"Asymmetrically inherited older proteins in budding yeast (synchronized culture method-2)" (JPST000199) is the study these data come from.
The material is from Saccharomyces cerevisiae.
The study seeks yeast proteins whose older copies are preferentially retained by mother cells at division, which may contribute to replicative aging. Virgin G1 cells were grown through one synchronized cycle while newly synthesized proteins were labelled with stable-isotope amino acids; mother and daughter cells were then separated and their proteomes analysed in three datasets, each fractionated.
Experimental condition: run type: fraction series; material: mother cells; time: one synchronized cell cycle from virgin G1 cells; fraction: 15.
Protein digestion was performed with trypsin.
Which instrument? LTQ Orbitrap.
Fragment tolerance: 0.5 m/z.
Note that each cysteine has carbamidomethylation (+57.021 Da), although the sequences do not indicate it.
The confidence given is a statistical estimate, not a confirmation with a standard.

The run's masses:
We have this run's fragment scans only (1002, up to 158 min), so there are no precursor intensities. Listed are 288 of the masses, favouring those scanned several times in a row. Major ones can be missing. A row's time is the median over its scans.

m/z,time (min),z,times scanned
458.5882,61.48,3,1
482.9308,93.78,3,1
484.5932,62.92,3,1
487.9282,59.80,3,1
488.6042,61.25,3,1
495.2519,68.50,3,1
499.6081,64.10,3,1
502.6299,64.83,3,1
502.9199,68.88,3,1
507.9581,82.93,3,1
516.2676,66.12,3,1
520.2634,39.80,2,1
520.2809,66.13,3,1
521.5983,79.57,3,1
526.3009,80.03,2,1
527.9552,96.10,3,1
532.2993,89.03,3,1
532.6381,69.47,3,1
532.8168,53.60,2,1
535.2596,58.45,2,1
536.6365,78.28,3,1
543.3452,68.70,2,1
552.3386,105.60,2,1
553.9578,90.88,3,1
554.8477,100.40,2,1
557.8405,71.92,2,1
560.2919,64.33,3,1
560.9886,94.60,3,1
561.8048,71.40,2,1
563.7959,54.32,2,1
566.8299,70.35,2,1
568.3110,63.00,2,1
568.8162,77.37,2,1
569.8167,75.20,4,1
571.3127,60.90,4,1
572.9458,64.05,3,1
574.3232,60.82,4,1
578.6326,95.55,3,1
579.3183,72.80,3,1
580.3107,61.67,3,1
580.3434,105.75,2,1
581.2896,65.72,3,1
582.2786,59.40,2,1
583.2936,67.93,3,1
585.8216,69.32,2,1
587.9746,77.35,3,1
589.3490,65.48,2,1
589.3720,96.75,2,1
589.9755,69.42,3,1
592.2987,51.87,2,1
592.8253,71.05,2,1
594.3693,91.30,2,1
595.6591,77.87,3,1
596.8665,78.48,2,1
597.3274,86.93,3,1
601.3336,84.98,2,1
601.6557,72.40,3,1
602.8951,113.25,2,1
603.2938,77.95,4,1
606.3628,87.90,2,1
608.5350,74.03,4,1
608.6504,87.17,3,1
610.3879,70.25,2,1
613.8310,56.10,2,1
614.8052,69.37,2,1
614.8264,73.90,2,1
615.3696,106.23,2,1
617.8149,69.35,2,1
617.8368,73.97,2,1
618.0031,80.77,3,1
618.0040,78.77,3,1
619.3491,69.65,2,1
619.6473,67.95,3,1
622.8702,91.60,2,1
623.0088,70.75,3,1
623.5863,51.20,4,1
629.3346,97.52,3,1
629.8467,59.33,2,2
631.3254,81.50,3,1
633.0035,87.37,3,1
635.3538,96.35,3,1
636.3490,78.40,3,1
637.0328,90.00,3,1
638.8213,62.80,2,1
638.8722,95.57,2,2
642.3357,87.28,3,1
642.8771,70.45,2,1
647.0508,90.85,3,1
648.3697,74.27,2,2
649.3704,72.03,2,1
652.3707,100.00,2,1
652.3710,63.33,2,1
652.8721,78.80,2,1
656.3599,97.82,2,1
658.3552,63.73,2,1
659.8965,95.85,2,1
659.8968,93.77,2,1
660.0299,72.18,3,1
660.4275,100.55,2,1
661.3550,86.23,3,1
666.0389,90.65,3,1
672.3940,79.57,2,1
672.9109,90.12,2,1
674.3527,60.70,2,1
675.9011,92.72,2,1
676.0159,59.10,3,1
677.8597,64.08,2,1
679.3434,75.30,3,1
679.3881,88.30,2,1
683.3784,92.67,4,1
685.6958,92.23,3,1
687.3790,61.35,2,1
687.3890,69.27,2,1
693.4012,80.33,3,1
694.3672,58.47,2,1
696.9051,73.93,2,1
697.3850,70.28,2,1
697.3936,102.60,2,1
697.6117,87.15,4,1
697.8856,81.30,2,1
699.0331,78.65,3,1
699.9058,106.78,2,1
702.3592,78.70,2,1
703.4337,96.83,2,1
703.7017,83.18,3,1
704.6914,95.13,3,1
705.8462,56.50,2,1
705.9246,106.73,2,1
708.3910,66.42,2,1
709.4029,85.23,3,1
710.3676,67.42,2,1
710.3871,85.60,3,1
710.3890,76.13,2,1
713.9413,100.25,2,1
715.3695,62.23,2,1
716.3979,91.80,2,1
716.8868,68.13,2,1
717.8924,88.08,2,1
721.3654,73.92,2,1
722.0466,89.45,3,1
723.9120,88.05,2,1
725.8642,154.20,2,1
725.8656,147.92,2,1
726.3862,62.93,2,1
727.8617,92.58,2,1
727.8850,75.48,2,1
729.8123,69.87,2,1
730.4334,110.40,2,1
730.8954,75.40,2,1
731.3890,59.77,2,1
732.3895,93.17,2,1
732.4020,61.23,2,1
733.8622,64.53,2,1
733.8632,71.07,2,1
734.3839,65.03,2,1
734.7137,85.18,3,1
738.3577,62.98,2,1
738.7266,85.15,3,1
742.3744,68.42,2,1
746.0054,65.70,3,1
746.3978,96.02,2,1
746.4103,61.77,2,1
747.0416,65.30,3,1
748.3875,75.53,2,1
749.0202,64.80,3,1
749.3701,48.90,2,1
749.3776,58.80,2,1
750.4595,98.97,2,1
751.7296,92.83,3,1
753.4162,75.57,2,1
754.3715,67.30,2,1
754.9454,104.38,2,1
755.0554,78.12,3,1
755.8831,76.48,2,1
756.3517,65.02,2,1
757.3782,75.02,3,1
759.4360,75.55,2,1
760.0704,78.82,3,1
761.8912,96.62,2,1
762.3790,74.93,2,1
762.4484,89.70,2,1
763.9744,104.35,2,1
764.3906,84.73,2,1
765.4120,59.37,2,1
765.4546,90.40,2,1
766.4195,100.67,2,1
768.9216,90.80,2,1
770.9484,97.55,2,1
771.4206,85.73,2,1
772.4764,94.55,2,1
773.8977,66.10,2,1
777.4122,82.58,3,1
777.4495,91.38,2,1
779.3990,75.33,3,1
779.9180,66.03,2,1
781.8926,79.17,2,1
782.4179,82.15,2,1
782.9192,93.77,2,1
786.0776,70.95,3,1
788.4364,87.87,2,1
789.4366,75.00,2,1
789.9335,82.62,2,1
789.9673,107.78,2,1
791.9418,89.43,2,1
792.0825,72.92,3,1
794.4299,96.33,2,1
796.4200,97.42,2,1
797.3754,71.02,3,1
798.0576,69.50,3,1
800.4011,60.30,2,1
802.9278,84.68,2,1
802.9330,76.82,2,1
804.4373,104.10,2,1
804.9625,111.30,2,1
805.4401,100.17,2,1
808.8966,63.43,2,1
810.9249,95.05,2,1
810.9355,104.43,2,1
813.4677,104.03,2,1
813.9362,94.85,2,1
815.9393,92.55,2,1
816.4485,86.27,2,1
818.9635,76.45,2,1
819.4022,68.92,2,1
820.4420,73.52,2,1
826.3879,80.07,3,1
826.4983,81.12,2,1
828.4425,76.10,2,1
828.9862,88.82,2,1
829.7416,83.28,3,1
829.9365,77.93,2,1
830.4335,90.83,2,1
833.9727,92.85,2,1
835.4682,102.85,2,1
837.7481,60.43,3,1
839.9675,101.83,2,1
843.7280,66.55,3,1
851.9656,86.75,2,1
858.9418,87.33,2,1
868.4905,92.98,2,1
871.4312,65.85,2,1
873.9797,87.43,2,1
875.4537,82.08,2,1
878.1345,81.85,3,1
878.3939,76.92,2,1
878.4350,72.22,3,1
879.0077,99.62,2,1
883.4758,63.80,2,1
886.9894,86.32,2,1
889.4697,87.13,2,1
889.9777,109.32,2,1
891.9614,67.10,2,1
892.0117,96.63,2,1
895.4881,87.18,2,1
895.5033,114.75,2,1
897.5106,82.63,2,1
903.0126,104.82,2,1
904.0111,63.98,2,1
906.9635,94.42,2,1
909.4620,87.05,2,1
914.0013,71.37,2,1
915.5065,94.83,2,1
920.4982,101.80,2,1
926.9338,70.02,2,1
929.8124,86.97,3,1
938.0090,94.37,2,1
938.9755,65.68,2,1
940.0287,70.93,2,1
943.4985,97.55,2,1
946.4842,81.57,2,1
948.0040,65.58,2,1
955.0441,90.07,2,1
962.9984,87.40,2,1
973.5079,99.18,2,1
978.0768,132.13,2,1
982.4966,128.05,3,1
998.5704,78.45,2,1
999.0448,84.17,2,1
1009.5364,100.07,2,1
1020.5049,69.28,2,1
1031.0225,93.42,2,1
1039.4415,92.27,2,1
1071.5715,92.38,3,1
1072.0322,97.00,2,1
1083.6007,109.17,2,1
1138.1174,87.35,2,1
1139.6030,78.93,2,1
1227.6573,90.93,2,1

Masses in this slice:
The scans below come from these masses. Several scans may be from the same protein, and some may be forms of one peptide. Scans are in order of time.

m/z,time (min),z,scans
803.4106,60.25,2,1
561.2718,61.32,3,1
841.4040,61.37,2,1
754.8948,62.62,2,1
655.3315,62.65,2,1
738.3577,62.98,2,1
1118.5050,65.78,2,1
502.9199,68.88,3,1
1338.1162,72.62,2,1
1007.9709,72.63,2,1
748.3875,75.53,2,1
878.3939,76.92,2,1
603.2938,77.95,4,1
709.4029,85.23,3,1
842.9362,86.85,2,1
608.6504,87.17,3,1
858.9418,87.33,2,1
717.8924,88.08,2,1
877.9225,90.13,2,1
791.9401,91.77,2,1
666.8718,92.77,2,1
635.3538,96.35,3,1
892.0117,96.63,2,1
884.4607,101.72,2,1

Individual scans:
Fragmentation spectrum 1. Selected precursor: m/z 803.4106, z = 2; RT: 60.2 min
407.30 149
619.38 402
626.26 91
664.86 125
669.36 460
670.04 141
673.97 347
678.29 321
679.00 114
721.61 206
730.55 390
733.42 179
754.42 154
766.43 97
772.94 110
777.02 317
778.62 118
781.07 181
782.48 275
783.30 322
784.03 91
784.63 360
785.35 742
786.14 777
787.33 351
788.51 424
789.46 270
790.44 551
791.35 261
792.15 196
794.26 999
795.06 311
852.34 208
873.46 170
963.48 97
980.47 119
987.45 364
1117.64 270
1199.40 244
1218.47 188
First choice: YSHTHQLNPDFIK[Label:13C(6)]
Estimated confidence: 0.99
Matched peaks:
852.34 → y7
980.47 → y8
1117.64 → y9
1218.47 → y10
678.29 → y11^2
626.26 → b5
754.42 → b6
963.48 → y8-NH3 or b8-H2O
794.26 → p-H2O^2

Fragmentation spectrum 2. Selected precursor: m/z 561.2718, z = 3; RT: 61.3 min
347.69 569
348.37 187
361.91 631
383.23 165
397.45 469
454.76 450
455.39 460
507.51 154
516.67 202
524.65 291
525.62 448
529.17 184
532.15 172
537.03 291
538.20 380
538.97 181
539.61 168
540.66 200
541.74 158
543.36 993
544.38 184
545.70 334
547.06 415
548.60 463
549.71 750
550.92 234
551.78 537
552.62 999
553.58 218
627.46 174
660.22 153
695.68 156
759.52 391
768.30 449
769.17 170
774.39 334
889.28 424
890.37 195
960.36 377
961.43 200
First choice: FPRPSHADFTYSEK
Estimated confidence: 0.99
Matched peaks:
627.46 → y5
774.39 → y6
889.28 → y7
960.36 → y8
549.71 → y9^2
361.91 → b6^2
397.45 → b7^2
454.76 → b8^2
660.22 → b11^2
383.23 → b3-H2O
768.30 → b13^2 or y13^2
890.37 → y7 isotope
961.43 → y8 isotope

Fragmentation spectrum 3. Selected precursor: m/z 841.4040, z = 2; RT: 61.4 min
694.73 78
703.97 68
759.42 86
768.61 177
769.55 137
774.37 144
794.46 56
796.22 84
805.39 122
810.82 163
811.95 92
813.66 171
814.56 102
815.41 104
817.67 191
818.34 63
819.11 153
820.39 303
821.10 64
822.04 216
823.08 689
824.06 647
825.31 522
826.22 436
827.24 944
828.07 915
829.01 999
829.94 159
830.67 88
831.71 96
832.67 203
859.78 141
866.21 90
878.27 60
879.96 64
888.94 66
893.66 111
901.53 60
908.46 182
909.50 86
First choice: FPRPSHADFTYSEK
Estimated confidence: 0.90
Matched peaks:
774.37 → y6
908.46 → b8
832.67 → p-H2O^2
909.50 → b8 isotope

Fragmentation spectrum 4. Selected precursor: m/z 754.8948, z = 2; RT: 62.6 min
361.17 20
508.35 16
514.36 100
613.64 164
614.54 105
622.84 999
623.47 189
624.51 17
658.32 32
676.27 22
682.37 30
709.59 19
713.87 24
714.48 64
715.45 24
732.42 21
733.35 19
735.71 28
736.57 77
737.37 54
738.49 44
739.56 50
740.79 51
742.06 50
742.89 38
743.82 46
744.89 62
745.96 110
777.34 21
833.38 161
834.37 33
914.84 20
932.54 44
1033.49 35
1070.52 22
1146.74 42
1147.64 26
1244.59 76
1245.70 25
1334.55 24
First choice: TYPNTVLTVSHDR[Label:13C(6)]
Estimated confidence: 0.95
Other possibilities: TYPNTVTLVSHDR[Label:13C(6)] 0.05
The peaks leave doubt about the order of one residue pair.
Matched peaks (first sequence):
833.38 → y7
932.54 → y8
1033.49 → y9
1244.59 → y11
622.84 → y11^2
676.27 → b6
613.64 → y11-H2O^2
658.32 → b6-H2O
745.96 → p-H2O^2
834.37 → y7 isotope
1245.70 → y11 isotope

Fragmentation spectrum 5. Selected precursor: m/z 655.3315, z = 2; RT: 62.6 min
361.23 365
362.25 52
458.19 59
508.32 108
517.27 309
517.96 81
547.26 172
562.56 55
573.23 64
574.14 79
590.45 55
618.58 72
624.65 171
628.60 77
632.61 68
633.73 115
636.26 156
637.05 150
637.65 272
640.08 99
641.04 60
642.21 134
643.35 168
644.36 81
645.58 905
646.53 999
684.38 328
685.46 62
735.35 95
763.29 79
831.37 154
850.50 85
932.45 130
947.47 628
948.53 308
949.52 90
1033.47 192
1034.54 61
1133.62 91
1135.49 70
First choice: YLTTFHTVGDR
Estimated confidence: 0.99
Matched peaks:
547.26 → y5
684.38 → y6
831.37 → y7
932.45 → y8
1033.47 → y9
517.27 → y9^2
763.29 → b6
1135.49 → b10
508.32 → y9-H2O^2
735.35 → a6
646.53 → p-H2O^2
685.46 → y6 isotope
1034.54 → y9 isotope

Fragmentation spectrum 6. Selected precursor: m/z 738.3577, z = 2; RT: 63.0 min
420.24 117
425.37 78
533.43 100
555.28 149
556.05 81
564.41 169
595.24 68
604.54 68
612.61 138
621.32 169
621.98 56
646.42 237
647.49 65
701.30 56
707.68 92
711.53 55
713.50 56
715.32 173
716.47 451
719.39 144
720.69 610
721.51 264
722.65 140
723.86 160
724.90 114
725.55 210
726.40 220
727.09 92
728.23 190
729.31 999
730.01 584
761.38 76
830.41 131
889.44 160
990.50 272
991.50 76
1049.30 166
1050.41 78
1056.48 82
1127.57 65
First choice: YANHTQDIIGGMR
Estimated confidence: 0.99
Matched peaks:
420.24 → y4
533.43 → y5
646.42 → y6
761.38 → y7
889.44 → y8
990.50 → y9
1127.57 → y10
564.41 → y10^2
621.32 → y11^2
715.32 → b6
830.41 → b7
1056.48 → b9
729.31 → p-H2O^2
647.49 → y6 isotope
991.50 → y9 isotope

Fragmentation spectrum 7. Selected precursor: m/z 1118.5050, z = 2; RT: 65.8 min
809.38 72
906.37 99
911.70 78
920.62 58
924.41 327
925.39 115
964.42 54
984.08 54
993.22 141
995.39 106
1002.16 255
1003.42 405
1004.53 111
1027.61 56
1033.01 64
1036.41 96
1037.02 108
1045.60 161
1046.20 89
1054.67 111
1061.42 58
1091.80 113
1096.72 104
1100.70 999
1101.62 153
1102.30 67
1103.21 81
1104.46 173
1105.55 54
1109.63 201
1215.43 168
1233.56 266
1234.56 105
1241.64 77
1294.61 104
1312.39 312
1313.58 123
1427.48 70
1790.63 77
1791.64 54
First choice: GGGHHSFEDAHTPMLQMYSK[Label:13C(6)]
Estimated confidence: 0.99
Matched peaks:
1003.42 → y8
1104.46 → y9
1241.64 → y10
1312.39 → y11
1427.48 → y12
1790.63 → y15
964.42 → y16^2
1033.01 → y17^2
1061.42 → y18^2
809.38 → b8
924.41 → b9
995.39 → b10
1233.56 → b12
1294.61 → y11-H2O
1215.43 → b12-H2O
906.37 → y7 or b9-H2O
1109.63 → p-H2O^2
925.39 → b9 isotope
1004.53 → y8 isotope
1105.55 → y9 isotope
1234.56 → b12 isotope
1313.58 → y11 isotope
1791.64 → y15 isotope

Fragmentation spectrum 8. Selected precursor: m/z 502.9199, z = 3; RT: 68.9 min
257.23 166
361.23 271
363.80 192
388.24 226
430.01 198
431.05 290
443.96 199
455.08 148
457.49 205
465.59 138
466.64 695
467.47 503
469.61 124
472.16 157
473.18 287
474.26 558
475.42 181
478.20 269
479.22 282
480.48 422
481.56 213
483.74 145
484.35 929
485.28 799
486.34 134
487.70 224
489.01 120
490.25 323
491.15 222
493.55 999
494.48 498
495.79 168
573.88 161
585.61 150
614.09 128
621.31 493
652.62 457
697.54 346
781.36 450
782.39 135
First choice: ISHYPQCFIVDK
Estimated confidence: 0.99
Matched peaks:
361.23 → y3
474.26 → y4
621.31 → y5
781.36 → y6
455.08 → y7^2
585.61 → y9^2
697.54 → y11^2
363.80 → b6^2
443.96 → b7^2
573.88 → b9^2
475.42 → y4 isotope
782.39 → y6 isotope

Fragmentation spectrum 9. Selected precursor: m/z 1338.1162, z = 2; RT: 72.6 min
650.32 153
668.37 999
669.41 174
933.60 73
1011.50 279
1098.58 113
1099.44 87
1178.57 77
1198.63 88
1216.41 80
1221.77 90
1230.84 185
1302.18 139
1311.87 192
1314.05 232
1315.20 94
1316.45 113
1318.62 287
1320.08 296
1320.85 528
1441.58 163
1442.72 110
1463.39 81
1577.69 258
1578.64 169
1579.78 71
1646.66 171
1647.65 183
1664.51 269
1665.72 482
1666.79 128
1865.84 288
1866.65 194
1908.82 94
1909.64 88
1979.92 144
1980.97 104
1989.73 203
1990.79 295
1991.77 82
First choice: SQSQTYDSISHTQNSPFVPYSSSK
Estimated confidence: 0.99
Matched peaks:
668.37 → y6
1011.50 → y9
1098.58 → y10
1441.58 → y13
1665.72 → y15
1865.84 → y17
933.60 → y17^2
1230.84 → y22^2
1463.39 → b13
1577.69 → b14
1664.51 → b15
1908.82 → b17
650.32 → y6-H2O
1216.41 → b11-H2O
1318.62 → b12-NH3
1646.66 → b15-H2O
1989.73 → b18-H2O
1990.79 → b18-NH3
1979.92 → a18
1221.77 → b22^2 or y22-H2O^2
669.41 → y6 isotope
1099.44 → y10 isotope
1442.72 → y13 isotope
1666.79 → y15 isotope
1866.65 → y17 isotope
1909.64 → b17 isotope
1991.77 → b18-NH3 isotope

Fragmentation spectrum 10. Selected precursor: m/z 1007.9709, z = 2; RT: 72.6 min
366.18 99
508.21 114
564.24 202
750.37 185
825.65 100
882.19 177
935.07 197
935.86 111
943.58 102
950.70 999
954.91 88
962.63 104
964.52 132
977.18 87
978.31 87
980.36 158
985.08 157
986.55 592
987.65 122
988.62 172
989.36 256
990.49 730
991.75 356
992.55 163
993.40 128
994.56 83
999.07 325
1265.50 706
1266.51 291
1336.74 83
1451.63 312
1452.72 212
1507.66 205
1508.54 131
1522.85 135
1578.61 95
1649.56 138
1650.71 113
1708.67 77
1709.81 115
First choice: DHIAAGGKPVCVMDAWCK
Estimated confidence: 0.99
Matched peaks:
564.24 → y4
1265.50 → y10
1507.66 → y13
1578.61 → y14
825.65 → y15^2
882.19 → y16^2
950.70 → y17^2
366.18 → b3
508.21 → b5
750.37 → b8
1336.74 → b13
1451.63 → b14
1708.67 → b16
935.07 → b17^2
999.07 → p-H2O^2
1266.51 → y10 isotope
1452.72 → b14 isotope
1508.54 → y13 isotope

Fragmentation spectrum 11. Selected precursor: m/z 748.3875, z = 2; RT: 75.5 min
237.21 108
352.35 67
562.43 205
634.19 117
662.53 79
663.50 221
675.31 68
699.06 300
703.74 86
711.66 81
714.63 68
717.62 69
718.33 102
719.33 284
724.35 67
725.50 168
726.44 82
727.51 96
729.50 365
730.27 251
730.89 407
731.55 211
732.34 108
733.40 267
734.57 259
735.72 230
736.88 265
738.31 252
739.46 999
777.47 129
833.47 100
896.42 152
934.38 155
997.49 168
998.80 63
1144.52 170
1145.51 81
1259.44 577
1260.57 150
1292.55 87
First choice: VHDFTLNTPNFGK[Label:13C(6)]
Estimated confidence: 0.75
Matched peaks:
896.42 → y8
997.49 → y9
1144.52 → y10
1259.44 → y11
699.06 → y12^2
237.21 → b2
739.46 → p-H2O^2
1145.51 → y10 isotope
1260.57 → y11 isotope

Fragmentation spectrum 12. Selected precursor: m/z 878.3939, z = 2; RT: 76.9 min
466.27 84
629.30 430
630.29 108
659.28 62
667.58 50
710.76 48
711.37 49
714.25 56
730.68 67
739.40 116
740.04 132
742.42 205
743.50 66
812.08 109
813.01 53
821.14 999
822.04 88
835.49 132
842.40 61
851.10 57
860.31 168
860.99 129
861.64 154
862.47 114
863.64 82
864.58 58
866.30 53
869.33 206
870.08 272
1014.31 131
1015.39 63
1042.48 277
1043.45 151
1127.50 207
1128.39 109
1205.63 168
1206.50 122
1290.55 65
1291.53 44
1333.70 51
First choice: DYGSQYYHIYQYR
Estimated confidence: 0.99
Matched peaks:
466.27 → y3
629.30 → y4
742.42 → y5
1042.48 → y7
1205.63 → y8
1333.70 → y9
667.58 → y9^2
710.76 → y10^2
739.40 → y11^2
821.14 → y12^2
714.25 → b6
1014.31 → b8
1127.50 → b9
1290.55 → b10
812.08 → y12-H2O^2
860.31 → b7-NH3
869.33 → p-H2O^2
630.29 → y4 isotope
743.50 → y5 isotope
1015.39 → b8 isotope
1043.45 → y7 isotope
1128.39 → b9 isotope
1206.50 → y8 isotope
1291.53 → b10 isotope

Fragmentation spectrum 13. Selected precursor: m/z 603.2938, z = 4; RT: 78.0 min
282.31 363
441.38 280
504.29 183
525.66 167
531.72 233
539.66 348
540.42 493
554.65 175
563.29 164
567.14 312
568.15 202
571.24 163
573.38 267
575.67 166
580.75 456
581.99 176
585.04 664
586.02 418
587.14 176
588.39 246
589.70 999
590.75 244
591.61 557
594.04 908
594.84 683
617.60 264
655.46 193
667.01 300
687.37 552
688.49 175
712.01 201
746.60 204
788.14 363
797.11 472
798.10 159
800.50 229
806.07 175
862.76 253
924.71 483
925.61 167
First choice: HRGPDWSGNAVMNSTIFVHER
Estimated confidence: 0.99
Matched peaks:
441.38 → y3
540.42 → y4
687.37 → y5
800.50 → y6
617.60 → y10^2
667.01 → y11^2
788.14 → y14^2
924.71 → y16^2
563.29 → b5
282.31 → b5^2
539.66 → b10^2
589.70 → b11^2
712.01 → b13^2
806.07 → b15^2
862.76 → b16^2
575.67 → b16^3
797.11 → b15-H2O^2
504.29 → b9^2 or b14^3
688.49 → y5 isotope

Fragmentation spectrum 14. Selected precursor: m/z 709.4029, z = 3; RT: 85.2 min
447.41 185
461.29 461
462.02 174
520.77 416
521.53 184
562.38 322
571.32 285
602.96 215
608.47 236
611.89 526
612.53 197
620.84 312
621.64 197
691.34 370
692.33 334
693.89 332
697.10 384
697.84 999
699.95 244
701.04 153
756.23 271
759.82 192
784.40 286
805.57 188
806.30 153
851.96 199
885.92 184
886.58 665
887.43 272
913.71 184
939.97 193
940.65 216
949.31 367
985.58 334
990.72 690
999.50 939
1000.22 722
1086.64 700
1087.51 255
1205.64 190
First choice: K[Label:13C(6)]TASEVPAHLTVYDIAGLTK[Label:13C(6)]
Estimated confidence: 0.80
Matched peaks:
608.47 → y6
886.58 → y8
985.58 → y9
1086.64 → y10
520.77 → b10^2
571.32 → b11^2
620.84 → b12^2
759.82 → b14^2
851.96 → b16^2
611.89 → b12-H2O^2
887.43 → y8 isotope
1087.51 → y10 isotope

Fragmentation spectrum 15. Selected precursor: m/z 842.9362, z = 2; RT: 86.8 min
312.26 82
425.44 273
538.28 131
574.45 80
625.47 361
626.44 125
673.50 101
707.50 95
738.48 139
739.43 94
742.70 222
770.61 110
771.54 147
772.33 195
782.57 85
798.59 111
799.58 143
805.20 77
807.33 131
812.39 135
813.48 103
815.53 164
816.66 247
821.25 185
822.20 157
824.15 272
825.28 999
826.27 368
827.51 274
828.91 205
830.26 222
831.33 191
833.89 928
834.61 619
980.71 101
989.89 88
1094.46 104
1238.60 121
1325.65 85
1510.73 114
First choice: SNGTSGSNELLSILHR
Estimated confidence: 0.99
Matched peaks:
312.26 → y2
425.44 → y3
538.28 → y4
625.47 → y5
738.48 → y6
980.71 → y8
1094.46 → y9
1238.60 → y11
1325.65 → y12
742.70 → y14^2
799.58 → y15^2
1510.73 → b15
574.45 → b7-NH3
833.89 → p-H2O^2
626.44 → y5 isotope

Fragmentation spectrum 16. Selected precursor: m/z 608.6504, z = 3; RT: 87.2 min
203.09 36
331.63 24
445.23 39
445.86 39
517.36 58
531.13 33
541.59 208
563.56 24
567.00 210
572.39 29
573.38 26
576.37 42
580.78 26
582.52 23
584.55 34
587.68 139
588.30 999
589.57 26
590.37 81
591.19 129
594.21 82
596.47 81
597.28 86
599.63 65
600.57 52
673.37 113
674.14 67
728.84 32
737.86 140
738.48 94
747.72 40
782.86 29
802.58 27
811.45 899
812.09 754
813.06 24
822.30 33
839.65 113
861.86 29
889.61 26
First choice: TTFENVVTNLTGHTQR[Label:13C(6)]
Estimated confidence: 0.90
Matched peaks:
517.36 → y9^2
567.00 → y10^2
673.37 → y12^2
737.86 → y13^2
811.45 → y14^2
541.59 → y14^3
861.86 → y15^2
203.09 → b2

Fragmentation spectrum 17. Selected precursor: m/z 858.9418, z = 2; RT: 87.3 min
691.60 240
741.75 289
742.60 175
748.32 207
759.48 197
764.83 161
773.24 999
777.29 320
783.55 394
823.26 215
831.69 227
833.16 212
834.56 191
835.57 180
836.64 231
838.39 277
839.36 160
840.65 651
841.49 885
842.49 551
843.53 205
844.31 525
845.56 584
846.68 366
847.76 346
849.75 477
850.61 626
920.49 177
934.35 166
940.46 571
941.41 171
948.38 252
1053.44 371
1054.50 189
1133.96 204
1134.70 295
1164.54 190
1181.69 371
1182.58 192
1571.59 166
First choice: SFTSIQIYNHLMEK[Label:13C(6)]
Estimated confidence: 0.99
Matched peaks:
940.46 → y7
1053.44 → y8
1181.69 → y9
691.60 → y11^2
741.75 → y12^2
1164.54 → y9-NH3
759.48 → b7-H2O or y6-H2O
777.29 → y6 or b7
849.75 → p-H2O^2
941.41 → y7 isotope
1182.58 → y9 isotope

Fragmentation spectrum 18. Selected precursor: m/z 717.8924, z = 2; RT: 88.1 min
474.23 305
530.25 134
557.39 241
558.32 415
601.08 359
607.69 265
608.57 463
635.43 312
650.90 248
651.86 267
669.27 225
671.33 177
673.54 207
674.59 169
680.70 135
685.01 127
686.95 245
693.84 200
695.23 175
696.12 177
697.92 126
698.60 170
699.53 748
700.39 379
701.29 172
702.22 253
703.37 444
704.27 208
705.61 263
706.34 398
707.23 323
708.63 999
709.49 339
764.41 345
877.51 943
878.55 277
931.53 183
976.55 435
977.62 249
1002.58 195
First choice: YASHVLETLFVR
Estimated confidence: 0.99
Matched peaks:
635.43 → y5
764.41 → y6
877.51 → y7
976.55 → y8
557.39 → y9^2
601.08 → y10^2
558.32 → b5
671.33 → b6
530.25 → a5
708.63 → p-H2O^2
878.55 → y7 isotope
977.62 → y8 isotope

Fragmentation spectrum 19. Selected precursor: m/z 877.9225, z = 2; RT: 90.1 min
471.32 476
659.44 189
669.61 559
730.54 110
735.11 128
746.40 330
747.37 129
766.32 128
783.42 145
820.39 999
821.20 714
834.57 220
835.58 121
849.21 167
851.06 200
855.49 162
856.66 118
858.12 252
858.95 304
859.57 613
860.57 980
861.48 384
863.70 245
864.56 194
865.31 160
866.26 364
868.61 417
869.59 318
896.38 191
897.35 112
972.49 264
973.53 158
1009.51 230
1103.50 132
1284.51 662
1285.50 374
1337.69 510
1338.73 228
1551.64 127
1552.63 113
First choice: DGNMPHMIISGMPGIGK
Estimated confidence: 0.99
Matched peaks:
471.32 → y5
659.44 → y7
746.40 → y8
859.57 → y9
972.49 → y10
1103.50 → y11
1337.69 → y13
669.61 → y13^2
735.11 → y14^2
820.39 → y16^2
896.38 → b8
1009.51 → b9
1284.51 → b12
1551.64 → b15
766.32 → b7-NH3
868.61 → p-H2O^2
747.37 → y8 isotope
897.35 → b8 isotope
973.53 → y10 isotope
1285.50 → b12 isotope
1338.73 → y13 isotope
1552.63 → b15 isotope

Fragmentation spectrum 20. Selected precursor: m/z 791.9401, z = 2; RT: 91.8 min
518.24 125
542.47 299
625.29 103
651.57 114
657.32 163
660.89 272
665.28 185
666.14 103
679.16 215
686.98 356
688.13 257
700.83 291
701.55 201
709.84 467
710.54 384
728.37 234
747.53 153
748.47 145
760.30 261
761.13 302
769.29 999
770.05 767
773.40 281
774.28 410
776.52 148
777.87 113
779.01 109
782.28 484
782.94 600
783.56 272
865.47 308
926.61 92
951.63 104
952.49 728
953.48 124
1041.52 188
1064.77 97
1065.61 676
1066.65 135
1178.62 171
First choice: no peptide assigned

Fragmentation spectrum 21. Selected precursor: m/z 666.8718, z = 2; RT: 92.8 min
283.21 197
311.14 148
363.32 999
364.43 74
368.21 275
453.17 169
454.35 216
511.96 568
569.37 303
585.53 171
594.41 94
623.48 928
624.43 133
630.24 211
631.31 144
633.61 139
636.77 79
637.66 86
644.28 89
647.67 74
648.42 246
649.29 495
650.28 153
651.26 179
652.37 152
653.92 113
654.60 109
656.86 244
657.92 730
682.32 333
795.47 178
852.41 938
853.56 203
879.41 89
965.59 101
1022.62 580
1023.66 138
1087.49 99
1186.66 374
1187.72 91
First choice: YFGLGLLDHAVK
Estimated confidence: 0.99
Matched peaks:
454.35 → y4
569.37 → y5
682.32 → y6
795.47 → y7
852.41 → y8
965.59 → y9
1022.62 → y10
511.96 → y10^2
585.53 → y11^2
311.14 → b2
368.21 → b3
651.26 → b6
879.41 → b8
1087.49 → b10
1186.66 → b11
283.21 → a2
453.17 → a4
657.92 → p-H2O^2
853.56 → y8 isotope
1023.66 → y10 isotope
1187.72 → b11 isotope

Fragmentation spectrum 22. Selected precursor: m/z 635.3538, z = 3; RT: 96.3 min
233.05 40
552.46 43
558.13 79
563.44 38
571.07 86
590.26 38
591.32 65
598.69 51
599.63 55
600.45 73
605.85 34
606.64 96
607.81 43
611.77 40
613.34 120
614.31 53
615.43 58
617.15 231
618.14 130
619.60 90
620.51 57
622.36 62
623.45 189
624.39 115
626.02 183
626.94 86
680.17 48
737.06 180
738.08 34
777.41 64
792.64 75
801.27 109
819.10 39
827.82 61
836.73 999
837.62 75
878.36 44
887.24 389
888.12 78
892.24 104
First choice: MTAQNFAIIHSPIDVLK[Label:13C(6)]
Estimated confidence: 0.99
Matched peaks:
777.41 → y7
571.07 → y10^2
606.64 → y11^2
680.17 → y12^2
737.06 → y13^2
801.27 → y14^2
836.73 → y15^2
887.24 → y16^2
233.05 → b2

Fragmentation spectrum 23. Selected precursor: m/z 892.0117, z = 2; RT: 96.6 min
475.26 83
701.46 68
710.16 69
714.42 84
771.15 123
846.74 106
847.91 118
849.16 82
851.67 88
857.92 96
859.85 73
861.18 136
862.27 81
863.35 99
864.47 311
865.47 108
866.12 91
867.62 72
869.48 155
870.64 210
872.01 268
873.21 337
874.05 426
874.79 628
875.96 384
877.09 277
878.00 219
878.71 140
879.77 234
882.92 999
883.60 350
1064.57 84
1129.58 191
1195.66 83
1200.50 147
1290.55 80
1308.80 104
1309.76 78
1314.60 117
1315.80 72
First choice: ELLLNAHQYLIQLSK
Estimated confidence: 0.99
Matched peaks:
475.26 → y4
701.46 → y6
864.47 → y7
1129.58 → y9
1200.50 → y10
1314.60 → y11
714.42 → y12^2
771.15 → y13^2
1195.66 → b10
1308.80 → b11
1064.57 → b9-H2O
1290.55 → b11-H2O
882.92 → p-H2O^2
865.47 → y7 isotope
1309.76 → b11 isotope
1315.80 → y11 isotope

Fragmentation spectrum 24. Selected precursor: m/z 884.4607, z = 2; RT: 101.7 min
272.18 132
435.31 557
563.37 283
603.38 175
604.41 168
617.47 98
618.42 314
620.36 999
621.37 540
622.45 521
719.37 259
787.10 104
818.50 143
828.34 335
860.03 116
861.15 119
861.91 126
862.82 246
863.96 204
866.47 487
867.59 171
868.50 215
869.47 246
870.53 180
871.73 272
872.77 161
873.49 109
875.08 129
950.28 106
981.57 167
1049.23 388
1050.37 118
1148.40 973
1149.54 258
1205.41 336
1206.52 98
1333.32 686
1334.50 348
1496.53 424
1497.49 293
First choice: AVVASDIMYVVGQYPR
Estimated confidence: 0.90
Matched peaks:
272.18 → y2
435.31 → y3
563.37 → y4
620.36 → y5
719.37 → y6
818.50 → y7
981.57 → y8
787.10 → b8
950.28 → b9
1049.23 → b10
1148.40 → b11
1205.41 → b12
1333.32 → b13
1496.53 → b14
875.08 → p-H2O^2
621.37 → y5 isotope
1050.37 → b10 isotope
1149.54 → b11 isotope
1206.52 → b12 isotope
1334.50 → b13 isotope
1497.49 → b14 isotope

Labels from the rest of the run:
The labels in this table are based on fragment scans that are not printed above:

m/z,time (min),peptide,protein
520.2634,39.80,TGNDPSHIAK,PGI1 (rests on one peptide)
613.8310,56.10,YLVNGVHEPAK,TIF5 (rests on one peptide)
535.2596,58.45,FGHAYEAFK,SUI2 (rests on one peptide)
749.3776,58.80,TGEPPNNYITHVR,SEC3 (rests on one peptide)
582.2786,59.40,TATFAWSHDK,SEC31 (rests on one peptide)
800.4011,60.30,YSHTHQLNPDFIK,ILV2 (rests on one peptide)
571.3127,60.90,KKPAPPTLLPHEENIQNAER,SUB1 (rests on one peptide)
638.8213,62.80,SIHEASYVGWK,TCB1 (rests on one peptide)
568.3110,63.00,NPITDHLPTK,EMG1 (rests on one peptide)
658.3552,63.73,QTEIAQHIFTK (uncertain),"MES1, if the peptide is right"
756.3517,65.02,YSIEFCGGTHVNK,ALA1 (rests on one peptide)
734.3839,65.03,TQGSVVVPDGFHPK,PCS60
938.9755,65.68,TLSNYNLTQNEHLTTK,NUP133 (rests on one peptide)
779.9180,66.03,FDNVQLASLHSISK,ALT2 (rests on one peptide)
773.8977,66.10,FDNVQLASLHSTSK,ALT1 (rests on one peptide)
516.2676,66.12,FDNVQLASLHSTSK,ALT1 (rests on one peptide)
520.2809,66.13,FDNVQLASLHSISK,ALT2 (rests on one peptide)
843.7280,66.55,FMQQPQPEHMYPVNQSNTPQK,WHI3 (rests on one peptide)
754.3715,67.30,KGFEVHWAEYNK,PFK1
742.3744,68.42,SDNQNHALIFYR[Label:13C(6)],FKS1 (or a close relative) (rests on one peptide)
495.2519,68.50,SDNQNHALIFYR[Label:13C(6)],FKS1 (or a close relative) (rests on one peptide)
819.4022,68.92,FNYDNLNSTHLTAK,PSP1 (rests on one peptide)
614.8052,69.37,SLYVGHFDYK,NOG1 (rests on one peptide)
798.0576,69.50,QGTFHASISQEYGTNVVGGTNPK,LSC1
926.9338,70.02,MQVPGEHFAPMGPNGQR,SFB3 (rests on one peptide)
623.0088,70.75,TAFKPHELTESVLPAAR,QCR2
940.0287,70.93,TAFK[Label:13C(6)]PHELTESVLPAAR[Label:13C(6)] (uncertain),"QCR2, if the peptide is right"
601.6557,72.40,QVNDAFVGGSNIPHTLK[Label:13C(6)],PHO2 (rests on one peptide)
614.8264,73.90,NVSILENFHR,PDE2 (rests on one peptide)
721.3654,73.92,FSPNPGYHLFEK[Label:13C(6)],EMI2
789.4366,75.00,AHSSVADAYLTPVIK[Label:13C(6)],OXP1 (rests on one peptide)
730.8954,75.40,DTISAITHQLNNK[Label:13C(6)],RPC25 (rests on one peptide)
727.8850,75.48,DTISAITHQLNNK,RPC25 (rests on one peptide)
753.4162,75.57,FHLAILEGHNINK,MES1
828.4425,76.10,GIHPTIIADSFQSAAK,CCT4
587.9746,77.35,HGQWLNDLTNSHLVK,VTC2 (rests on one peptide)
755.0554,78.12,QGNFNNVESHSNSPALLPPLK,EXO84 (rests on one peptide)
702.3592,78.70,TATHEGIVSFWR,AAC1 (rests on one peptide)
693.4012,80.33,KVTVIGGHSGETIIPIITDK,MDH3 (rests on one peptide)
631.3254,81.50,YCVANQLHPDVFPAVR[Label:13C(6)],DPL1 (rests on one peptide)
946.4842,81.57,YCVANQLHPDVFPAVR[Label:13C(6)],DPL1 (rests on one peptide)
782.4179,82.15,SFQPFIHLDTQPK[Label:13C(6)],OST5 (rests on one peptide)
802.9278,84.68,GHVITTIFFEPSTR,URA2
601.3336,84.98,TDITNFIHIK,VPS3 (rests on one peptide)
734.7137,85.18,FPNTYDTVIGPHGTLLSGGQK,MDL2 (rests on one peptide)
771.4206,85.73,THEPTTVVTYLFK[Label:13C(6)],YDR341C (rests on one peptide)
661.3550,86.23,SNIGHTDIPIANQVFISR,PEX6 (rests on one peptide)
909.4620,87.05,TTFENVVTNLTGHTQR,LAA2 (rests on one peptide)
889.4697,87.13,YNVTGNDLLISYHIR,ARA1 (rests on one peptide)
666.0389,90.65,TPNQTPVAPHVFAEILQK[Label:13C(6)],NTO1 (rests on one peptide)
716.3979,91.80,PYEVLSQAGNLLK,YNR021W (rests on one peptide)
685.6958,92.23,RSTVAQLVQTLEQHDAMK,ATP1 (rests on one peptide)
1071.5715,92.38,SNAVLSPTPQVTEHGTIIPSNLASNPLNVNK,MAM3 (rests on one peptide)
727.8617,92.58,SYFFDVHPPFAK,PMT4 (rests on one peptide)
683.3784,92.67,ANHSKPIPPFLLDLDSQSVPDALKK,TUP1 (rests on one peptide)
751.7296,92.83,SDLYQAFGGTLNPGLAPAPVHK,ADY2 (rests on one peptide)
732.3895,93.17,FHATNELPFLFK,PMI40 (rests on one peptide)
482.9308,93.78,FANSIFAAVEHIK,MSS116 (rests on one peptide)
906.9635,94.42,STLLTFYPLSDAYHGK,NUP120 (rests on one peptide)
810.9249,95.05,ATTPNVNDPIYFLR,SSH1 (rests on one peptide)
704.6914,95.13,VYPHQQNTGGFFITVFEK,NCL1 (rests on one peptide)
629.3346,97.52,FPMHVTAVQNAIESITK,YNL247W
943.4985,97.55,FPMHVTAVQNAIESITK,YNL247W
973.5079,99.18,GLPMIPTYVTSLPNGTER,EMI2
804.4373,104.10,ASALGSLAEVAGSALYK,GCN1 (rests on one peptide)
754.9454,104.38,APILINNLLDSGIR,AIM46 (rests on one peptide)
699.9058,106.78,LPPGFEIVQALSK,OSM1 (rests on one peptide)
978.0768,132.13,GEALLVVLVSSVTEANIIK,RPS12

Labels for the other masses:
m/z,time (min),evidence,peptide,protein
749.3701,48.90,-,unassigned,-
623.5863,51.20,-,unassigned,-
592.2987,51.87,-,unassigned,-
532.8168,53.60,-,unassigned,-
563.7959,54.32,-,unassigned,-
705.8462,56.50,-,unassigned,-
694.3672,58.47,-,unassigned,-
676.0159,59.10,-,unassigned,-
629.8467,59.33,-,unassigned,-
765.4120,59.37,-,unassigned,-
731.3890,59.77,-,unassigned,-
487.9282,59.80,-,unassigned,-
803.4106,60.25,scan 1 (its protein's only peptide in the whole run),YSHTHQLNPDFIK[Label:13C(6)],ILV2 (rests on one peptide)
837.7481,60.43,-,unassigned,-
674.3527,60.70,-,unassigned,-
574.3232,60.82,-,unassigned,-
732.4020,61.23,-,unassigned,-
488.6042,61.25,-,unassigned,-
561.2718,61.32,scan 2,FPRPSHADFTYSEK,ARO2
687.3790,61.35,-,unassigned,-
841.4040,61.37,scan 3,FPRPSHADFTYSEK,ARO2
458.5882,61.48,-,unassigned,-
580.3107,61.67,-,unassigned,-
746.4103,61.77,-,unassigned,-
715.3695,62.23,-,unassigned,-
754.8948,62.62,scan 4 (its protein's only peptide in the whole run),TYPNTVLTVSHDR[Label:13C(6)],GCN20 (rests on one peptide)
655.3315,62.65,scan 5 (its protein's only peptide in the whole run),YLTTFHTVGDR,YPR127W (rests on one peptide)
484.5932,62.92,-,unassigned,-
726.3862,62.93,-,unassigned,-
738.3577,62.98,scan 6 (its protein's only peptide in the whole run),YANHTQDIIGGMR,RET1 (rests on one peptide)
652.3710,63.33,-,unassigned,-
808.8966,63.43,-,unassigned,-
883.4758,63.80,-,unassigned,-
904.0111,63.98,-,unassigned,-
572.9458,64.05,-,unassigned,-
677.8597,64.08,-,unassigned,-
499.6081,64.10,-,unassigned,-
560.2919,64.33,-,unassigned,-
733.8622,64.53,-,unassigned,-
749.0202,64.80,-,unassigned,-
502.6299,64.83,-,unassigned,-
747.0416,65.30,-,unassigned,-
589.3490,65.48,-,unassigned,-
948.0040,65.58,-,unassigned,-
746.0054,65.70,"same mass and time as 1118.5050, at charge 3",GGGHHSFEDAHTPMLQMYSK[Label:13C(6)],FAS1
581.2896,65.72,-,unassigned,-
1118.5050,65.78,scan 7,GGGHHSFEDAHTPMLQMYSK[Label:13C(6)],FAS1
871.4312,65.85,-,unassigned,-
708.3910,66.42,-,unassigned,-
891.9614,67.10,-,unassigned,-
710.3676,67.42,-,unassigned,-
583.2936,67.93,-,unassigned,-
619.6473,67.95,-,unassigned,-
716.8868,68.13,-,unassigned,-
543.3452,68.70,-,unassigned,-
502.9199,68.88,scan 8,ISHYPQCFIVDK,TRM82
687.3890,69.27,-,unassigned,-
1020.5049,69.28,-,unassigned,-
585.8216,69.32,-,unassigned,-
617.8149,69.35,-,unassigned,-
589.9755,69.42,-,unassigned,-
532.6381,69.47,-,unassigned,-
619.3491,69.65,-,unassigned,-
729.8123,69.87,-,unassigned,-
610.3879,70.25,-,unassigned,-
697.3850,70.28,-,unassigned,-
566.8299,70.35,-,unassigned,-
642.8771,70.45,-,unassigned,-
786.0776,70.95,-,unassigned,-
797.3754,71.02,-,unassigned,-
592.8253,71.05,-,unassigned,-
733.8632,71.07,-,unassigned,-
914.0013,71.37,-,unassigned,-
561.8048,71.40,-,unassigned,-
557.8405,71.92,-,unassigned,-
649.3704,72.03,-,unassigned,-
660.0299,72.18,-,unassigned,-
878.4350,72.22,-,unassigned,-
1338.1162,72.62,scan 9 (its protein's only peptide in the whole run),SQSQTYDSISHTQNSPFVPYSSSK,YCK3 (rests on one peptide)
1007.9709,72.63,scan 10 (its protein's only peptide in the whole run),DHIAAGGKPVCVMDAWCK,ERG5 (rests on one peptide)
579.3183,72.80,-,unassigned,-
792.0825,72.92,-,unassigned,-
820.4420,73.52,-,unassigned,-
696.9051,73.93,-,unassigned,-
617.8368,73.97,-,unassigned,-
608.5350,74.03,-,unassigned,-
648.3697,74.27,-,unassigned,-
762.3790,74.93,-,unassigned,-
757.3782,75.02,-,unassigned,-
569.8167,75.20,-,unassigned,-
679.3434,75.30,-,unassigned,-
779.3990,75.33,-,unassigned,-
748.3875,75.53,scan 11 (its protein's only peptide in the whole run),VHDFTLNTPNFGK[Label:13C(6)] (uncertain),"RSM28, if the peptide is right (rests on one peptide)"
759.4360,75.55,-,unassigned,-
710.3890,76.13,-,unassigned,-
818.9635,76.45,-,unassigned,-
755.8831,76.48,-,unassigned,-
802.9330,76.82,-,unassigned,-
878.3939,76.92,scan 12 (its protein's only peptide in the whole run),DYGSQYYHIYQYR,POL31 (rests on one peptide)
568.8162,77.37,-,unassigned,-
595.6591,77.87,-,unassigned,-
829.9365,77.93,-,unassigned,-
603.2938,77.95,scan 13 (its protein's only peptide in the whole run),HRGPDWSGNAVMNSTIFVHER,ASN2 (rests on one peptide)
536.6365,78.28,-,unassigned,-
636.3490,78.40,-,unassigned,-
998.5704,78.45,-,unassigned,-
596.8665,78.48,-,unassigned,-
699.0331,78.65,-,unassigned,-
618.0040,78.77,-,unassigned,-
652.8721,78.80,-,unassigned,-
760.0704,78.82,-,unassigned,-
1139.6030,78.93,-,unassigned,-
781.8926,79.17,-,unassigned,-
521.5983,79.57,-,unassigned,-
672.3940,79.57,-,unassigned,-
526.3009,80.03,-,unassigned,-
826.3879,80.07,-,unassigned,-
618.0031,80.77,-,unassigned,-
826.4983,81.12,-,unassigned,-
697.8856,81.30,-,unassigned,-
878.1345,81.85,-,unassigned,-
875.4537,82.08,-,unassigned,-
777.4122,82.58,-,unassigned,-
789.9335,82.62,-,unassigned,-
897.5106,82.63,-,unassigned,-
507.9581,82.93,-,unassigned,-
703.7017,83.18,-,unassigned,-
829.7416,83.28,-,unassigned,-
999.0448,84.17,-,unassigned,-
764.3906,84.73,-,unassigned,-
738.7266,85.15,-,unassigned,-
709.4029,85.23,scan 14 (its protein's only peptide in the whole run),K[Label:13C(6)]TASEVPAHLTVYDIAGLTK[Label:13C(6)] (uncertain),"OLA1, if the peptide is right (rests on one peptide)"
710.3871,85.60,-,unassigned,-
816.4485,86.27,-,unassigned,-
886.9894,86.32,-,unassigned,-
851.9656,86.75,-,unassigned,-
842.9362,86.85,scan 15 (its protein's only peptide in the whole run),SNGTSGSNELLSILHR,DCP2 (rests on one peptide)
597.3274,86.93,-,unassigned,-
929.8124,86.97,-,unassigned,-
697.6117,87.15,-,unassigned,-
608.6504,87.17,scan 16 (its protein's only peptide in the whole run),TTFENVVTNLTGHTQR[Label:13C(6)],LAA2 (rests on one peptide)
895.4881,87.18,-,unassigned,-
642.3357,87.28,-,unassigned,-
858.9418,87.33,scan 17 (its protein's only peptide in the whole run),SFTSIQIYNHLMEK[Label:13C(6)],TDA10 (rests on one peptide)
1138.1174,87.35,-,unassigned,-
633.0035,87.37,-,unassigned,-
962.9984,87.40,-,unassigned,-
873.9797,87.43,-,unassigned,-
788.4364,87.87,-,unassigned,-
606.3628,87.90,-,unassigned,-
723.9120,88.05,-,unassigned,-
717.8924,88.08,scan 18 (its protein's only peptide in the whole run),YASHVLETLFVR,NOP9 (rests on one peptide)
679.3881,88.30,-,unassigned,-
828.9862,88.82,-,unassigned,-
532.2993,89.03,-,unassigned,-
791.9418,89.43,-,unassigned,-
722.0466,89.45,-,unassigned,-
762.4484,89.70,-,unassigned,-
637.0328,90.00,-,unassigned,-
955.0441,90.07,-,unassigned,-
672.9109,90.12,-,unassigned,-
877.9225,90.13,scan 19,DGNMPHMIISGMPGIGK,RFC4
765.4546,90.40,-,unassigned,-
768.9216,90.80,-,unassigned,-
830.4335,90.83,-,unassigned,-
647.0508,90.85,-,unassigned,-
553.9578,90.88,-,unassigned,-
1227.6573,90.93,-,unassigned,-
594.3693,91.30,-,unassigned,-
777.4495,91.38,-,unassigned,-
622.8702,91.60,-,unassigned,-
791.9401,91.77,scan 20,unassigned,-
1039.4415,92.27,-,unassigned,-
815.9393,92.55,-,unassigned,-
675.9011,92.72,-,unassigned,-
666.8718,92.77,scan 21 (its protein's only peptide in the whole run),YFGLGLLDHAVK,MSN5 (rests on one peptide)
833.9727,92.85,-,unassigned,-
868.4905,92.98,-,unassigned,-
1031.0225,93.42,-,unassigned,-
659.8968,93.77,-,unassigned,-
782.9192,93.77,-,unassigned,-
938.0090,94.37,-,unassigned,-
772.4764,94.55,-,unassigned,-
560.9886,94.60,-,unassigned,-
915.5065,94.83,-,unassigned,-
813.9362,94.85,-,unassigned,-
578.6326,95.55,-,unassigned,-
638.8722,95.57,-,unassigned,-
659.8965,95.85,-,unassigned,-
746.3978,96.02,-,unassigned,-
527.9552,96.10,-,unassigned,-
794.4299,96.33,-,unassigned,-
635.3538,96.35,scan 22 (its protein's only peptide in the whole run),MTAQNFAIIHSPIDVLK[Label:13C(6)],FRA1 (rests on one peptide)
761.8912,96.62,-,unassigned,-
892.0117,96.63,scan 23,ELLLNAHQYLIQLSK,CRM1
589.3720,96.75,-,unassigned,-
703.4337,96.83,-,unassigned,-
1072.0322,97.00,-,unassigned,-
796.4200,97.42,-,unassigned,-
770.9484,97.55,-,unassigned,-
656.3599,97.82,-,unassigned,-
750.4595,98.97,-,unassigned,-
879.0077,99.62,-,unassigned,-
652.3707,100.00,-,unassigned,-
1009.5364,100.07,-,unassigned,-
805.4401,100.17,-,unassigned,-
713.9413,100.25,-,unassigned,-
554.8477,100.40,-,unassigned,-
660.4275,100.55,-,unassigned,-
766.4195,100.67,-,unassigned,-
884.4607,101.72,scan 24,AVVASDIMYVVGQYPR,CRM1
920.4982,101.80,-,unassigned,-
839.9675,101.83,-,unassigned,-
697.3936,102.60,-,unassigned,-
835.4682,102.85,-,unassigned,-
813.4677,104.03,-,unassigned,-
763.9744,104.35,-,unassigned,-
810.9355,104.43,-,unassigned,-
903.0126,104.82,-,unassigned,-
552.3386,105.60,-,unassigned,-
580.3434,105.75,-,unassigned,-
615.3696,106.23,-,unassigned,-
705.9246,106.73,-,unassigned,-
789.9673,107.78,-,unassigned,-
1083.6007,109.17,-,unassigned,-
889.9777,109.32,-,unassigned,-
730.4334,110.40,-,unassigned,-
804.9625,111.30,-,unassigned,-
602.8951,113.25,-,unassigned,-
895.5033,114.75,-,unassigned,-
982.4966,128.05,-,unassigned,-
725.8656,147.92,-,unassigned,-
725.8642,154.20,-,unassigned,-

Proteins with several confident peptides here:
- Scans 23 and 24: 2 peptides of Exportin-1 (CRM1, P30822). These scans cover residues 338-352 and 549-564 of its 1084 residues.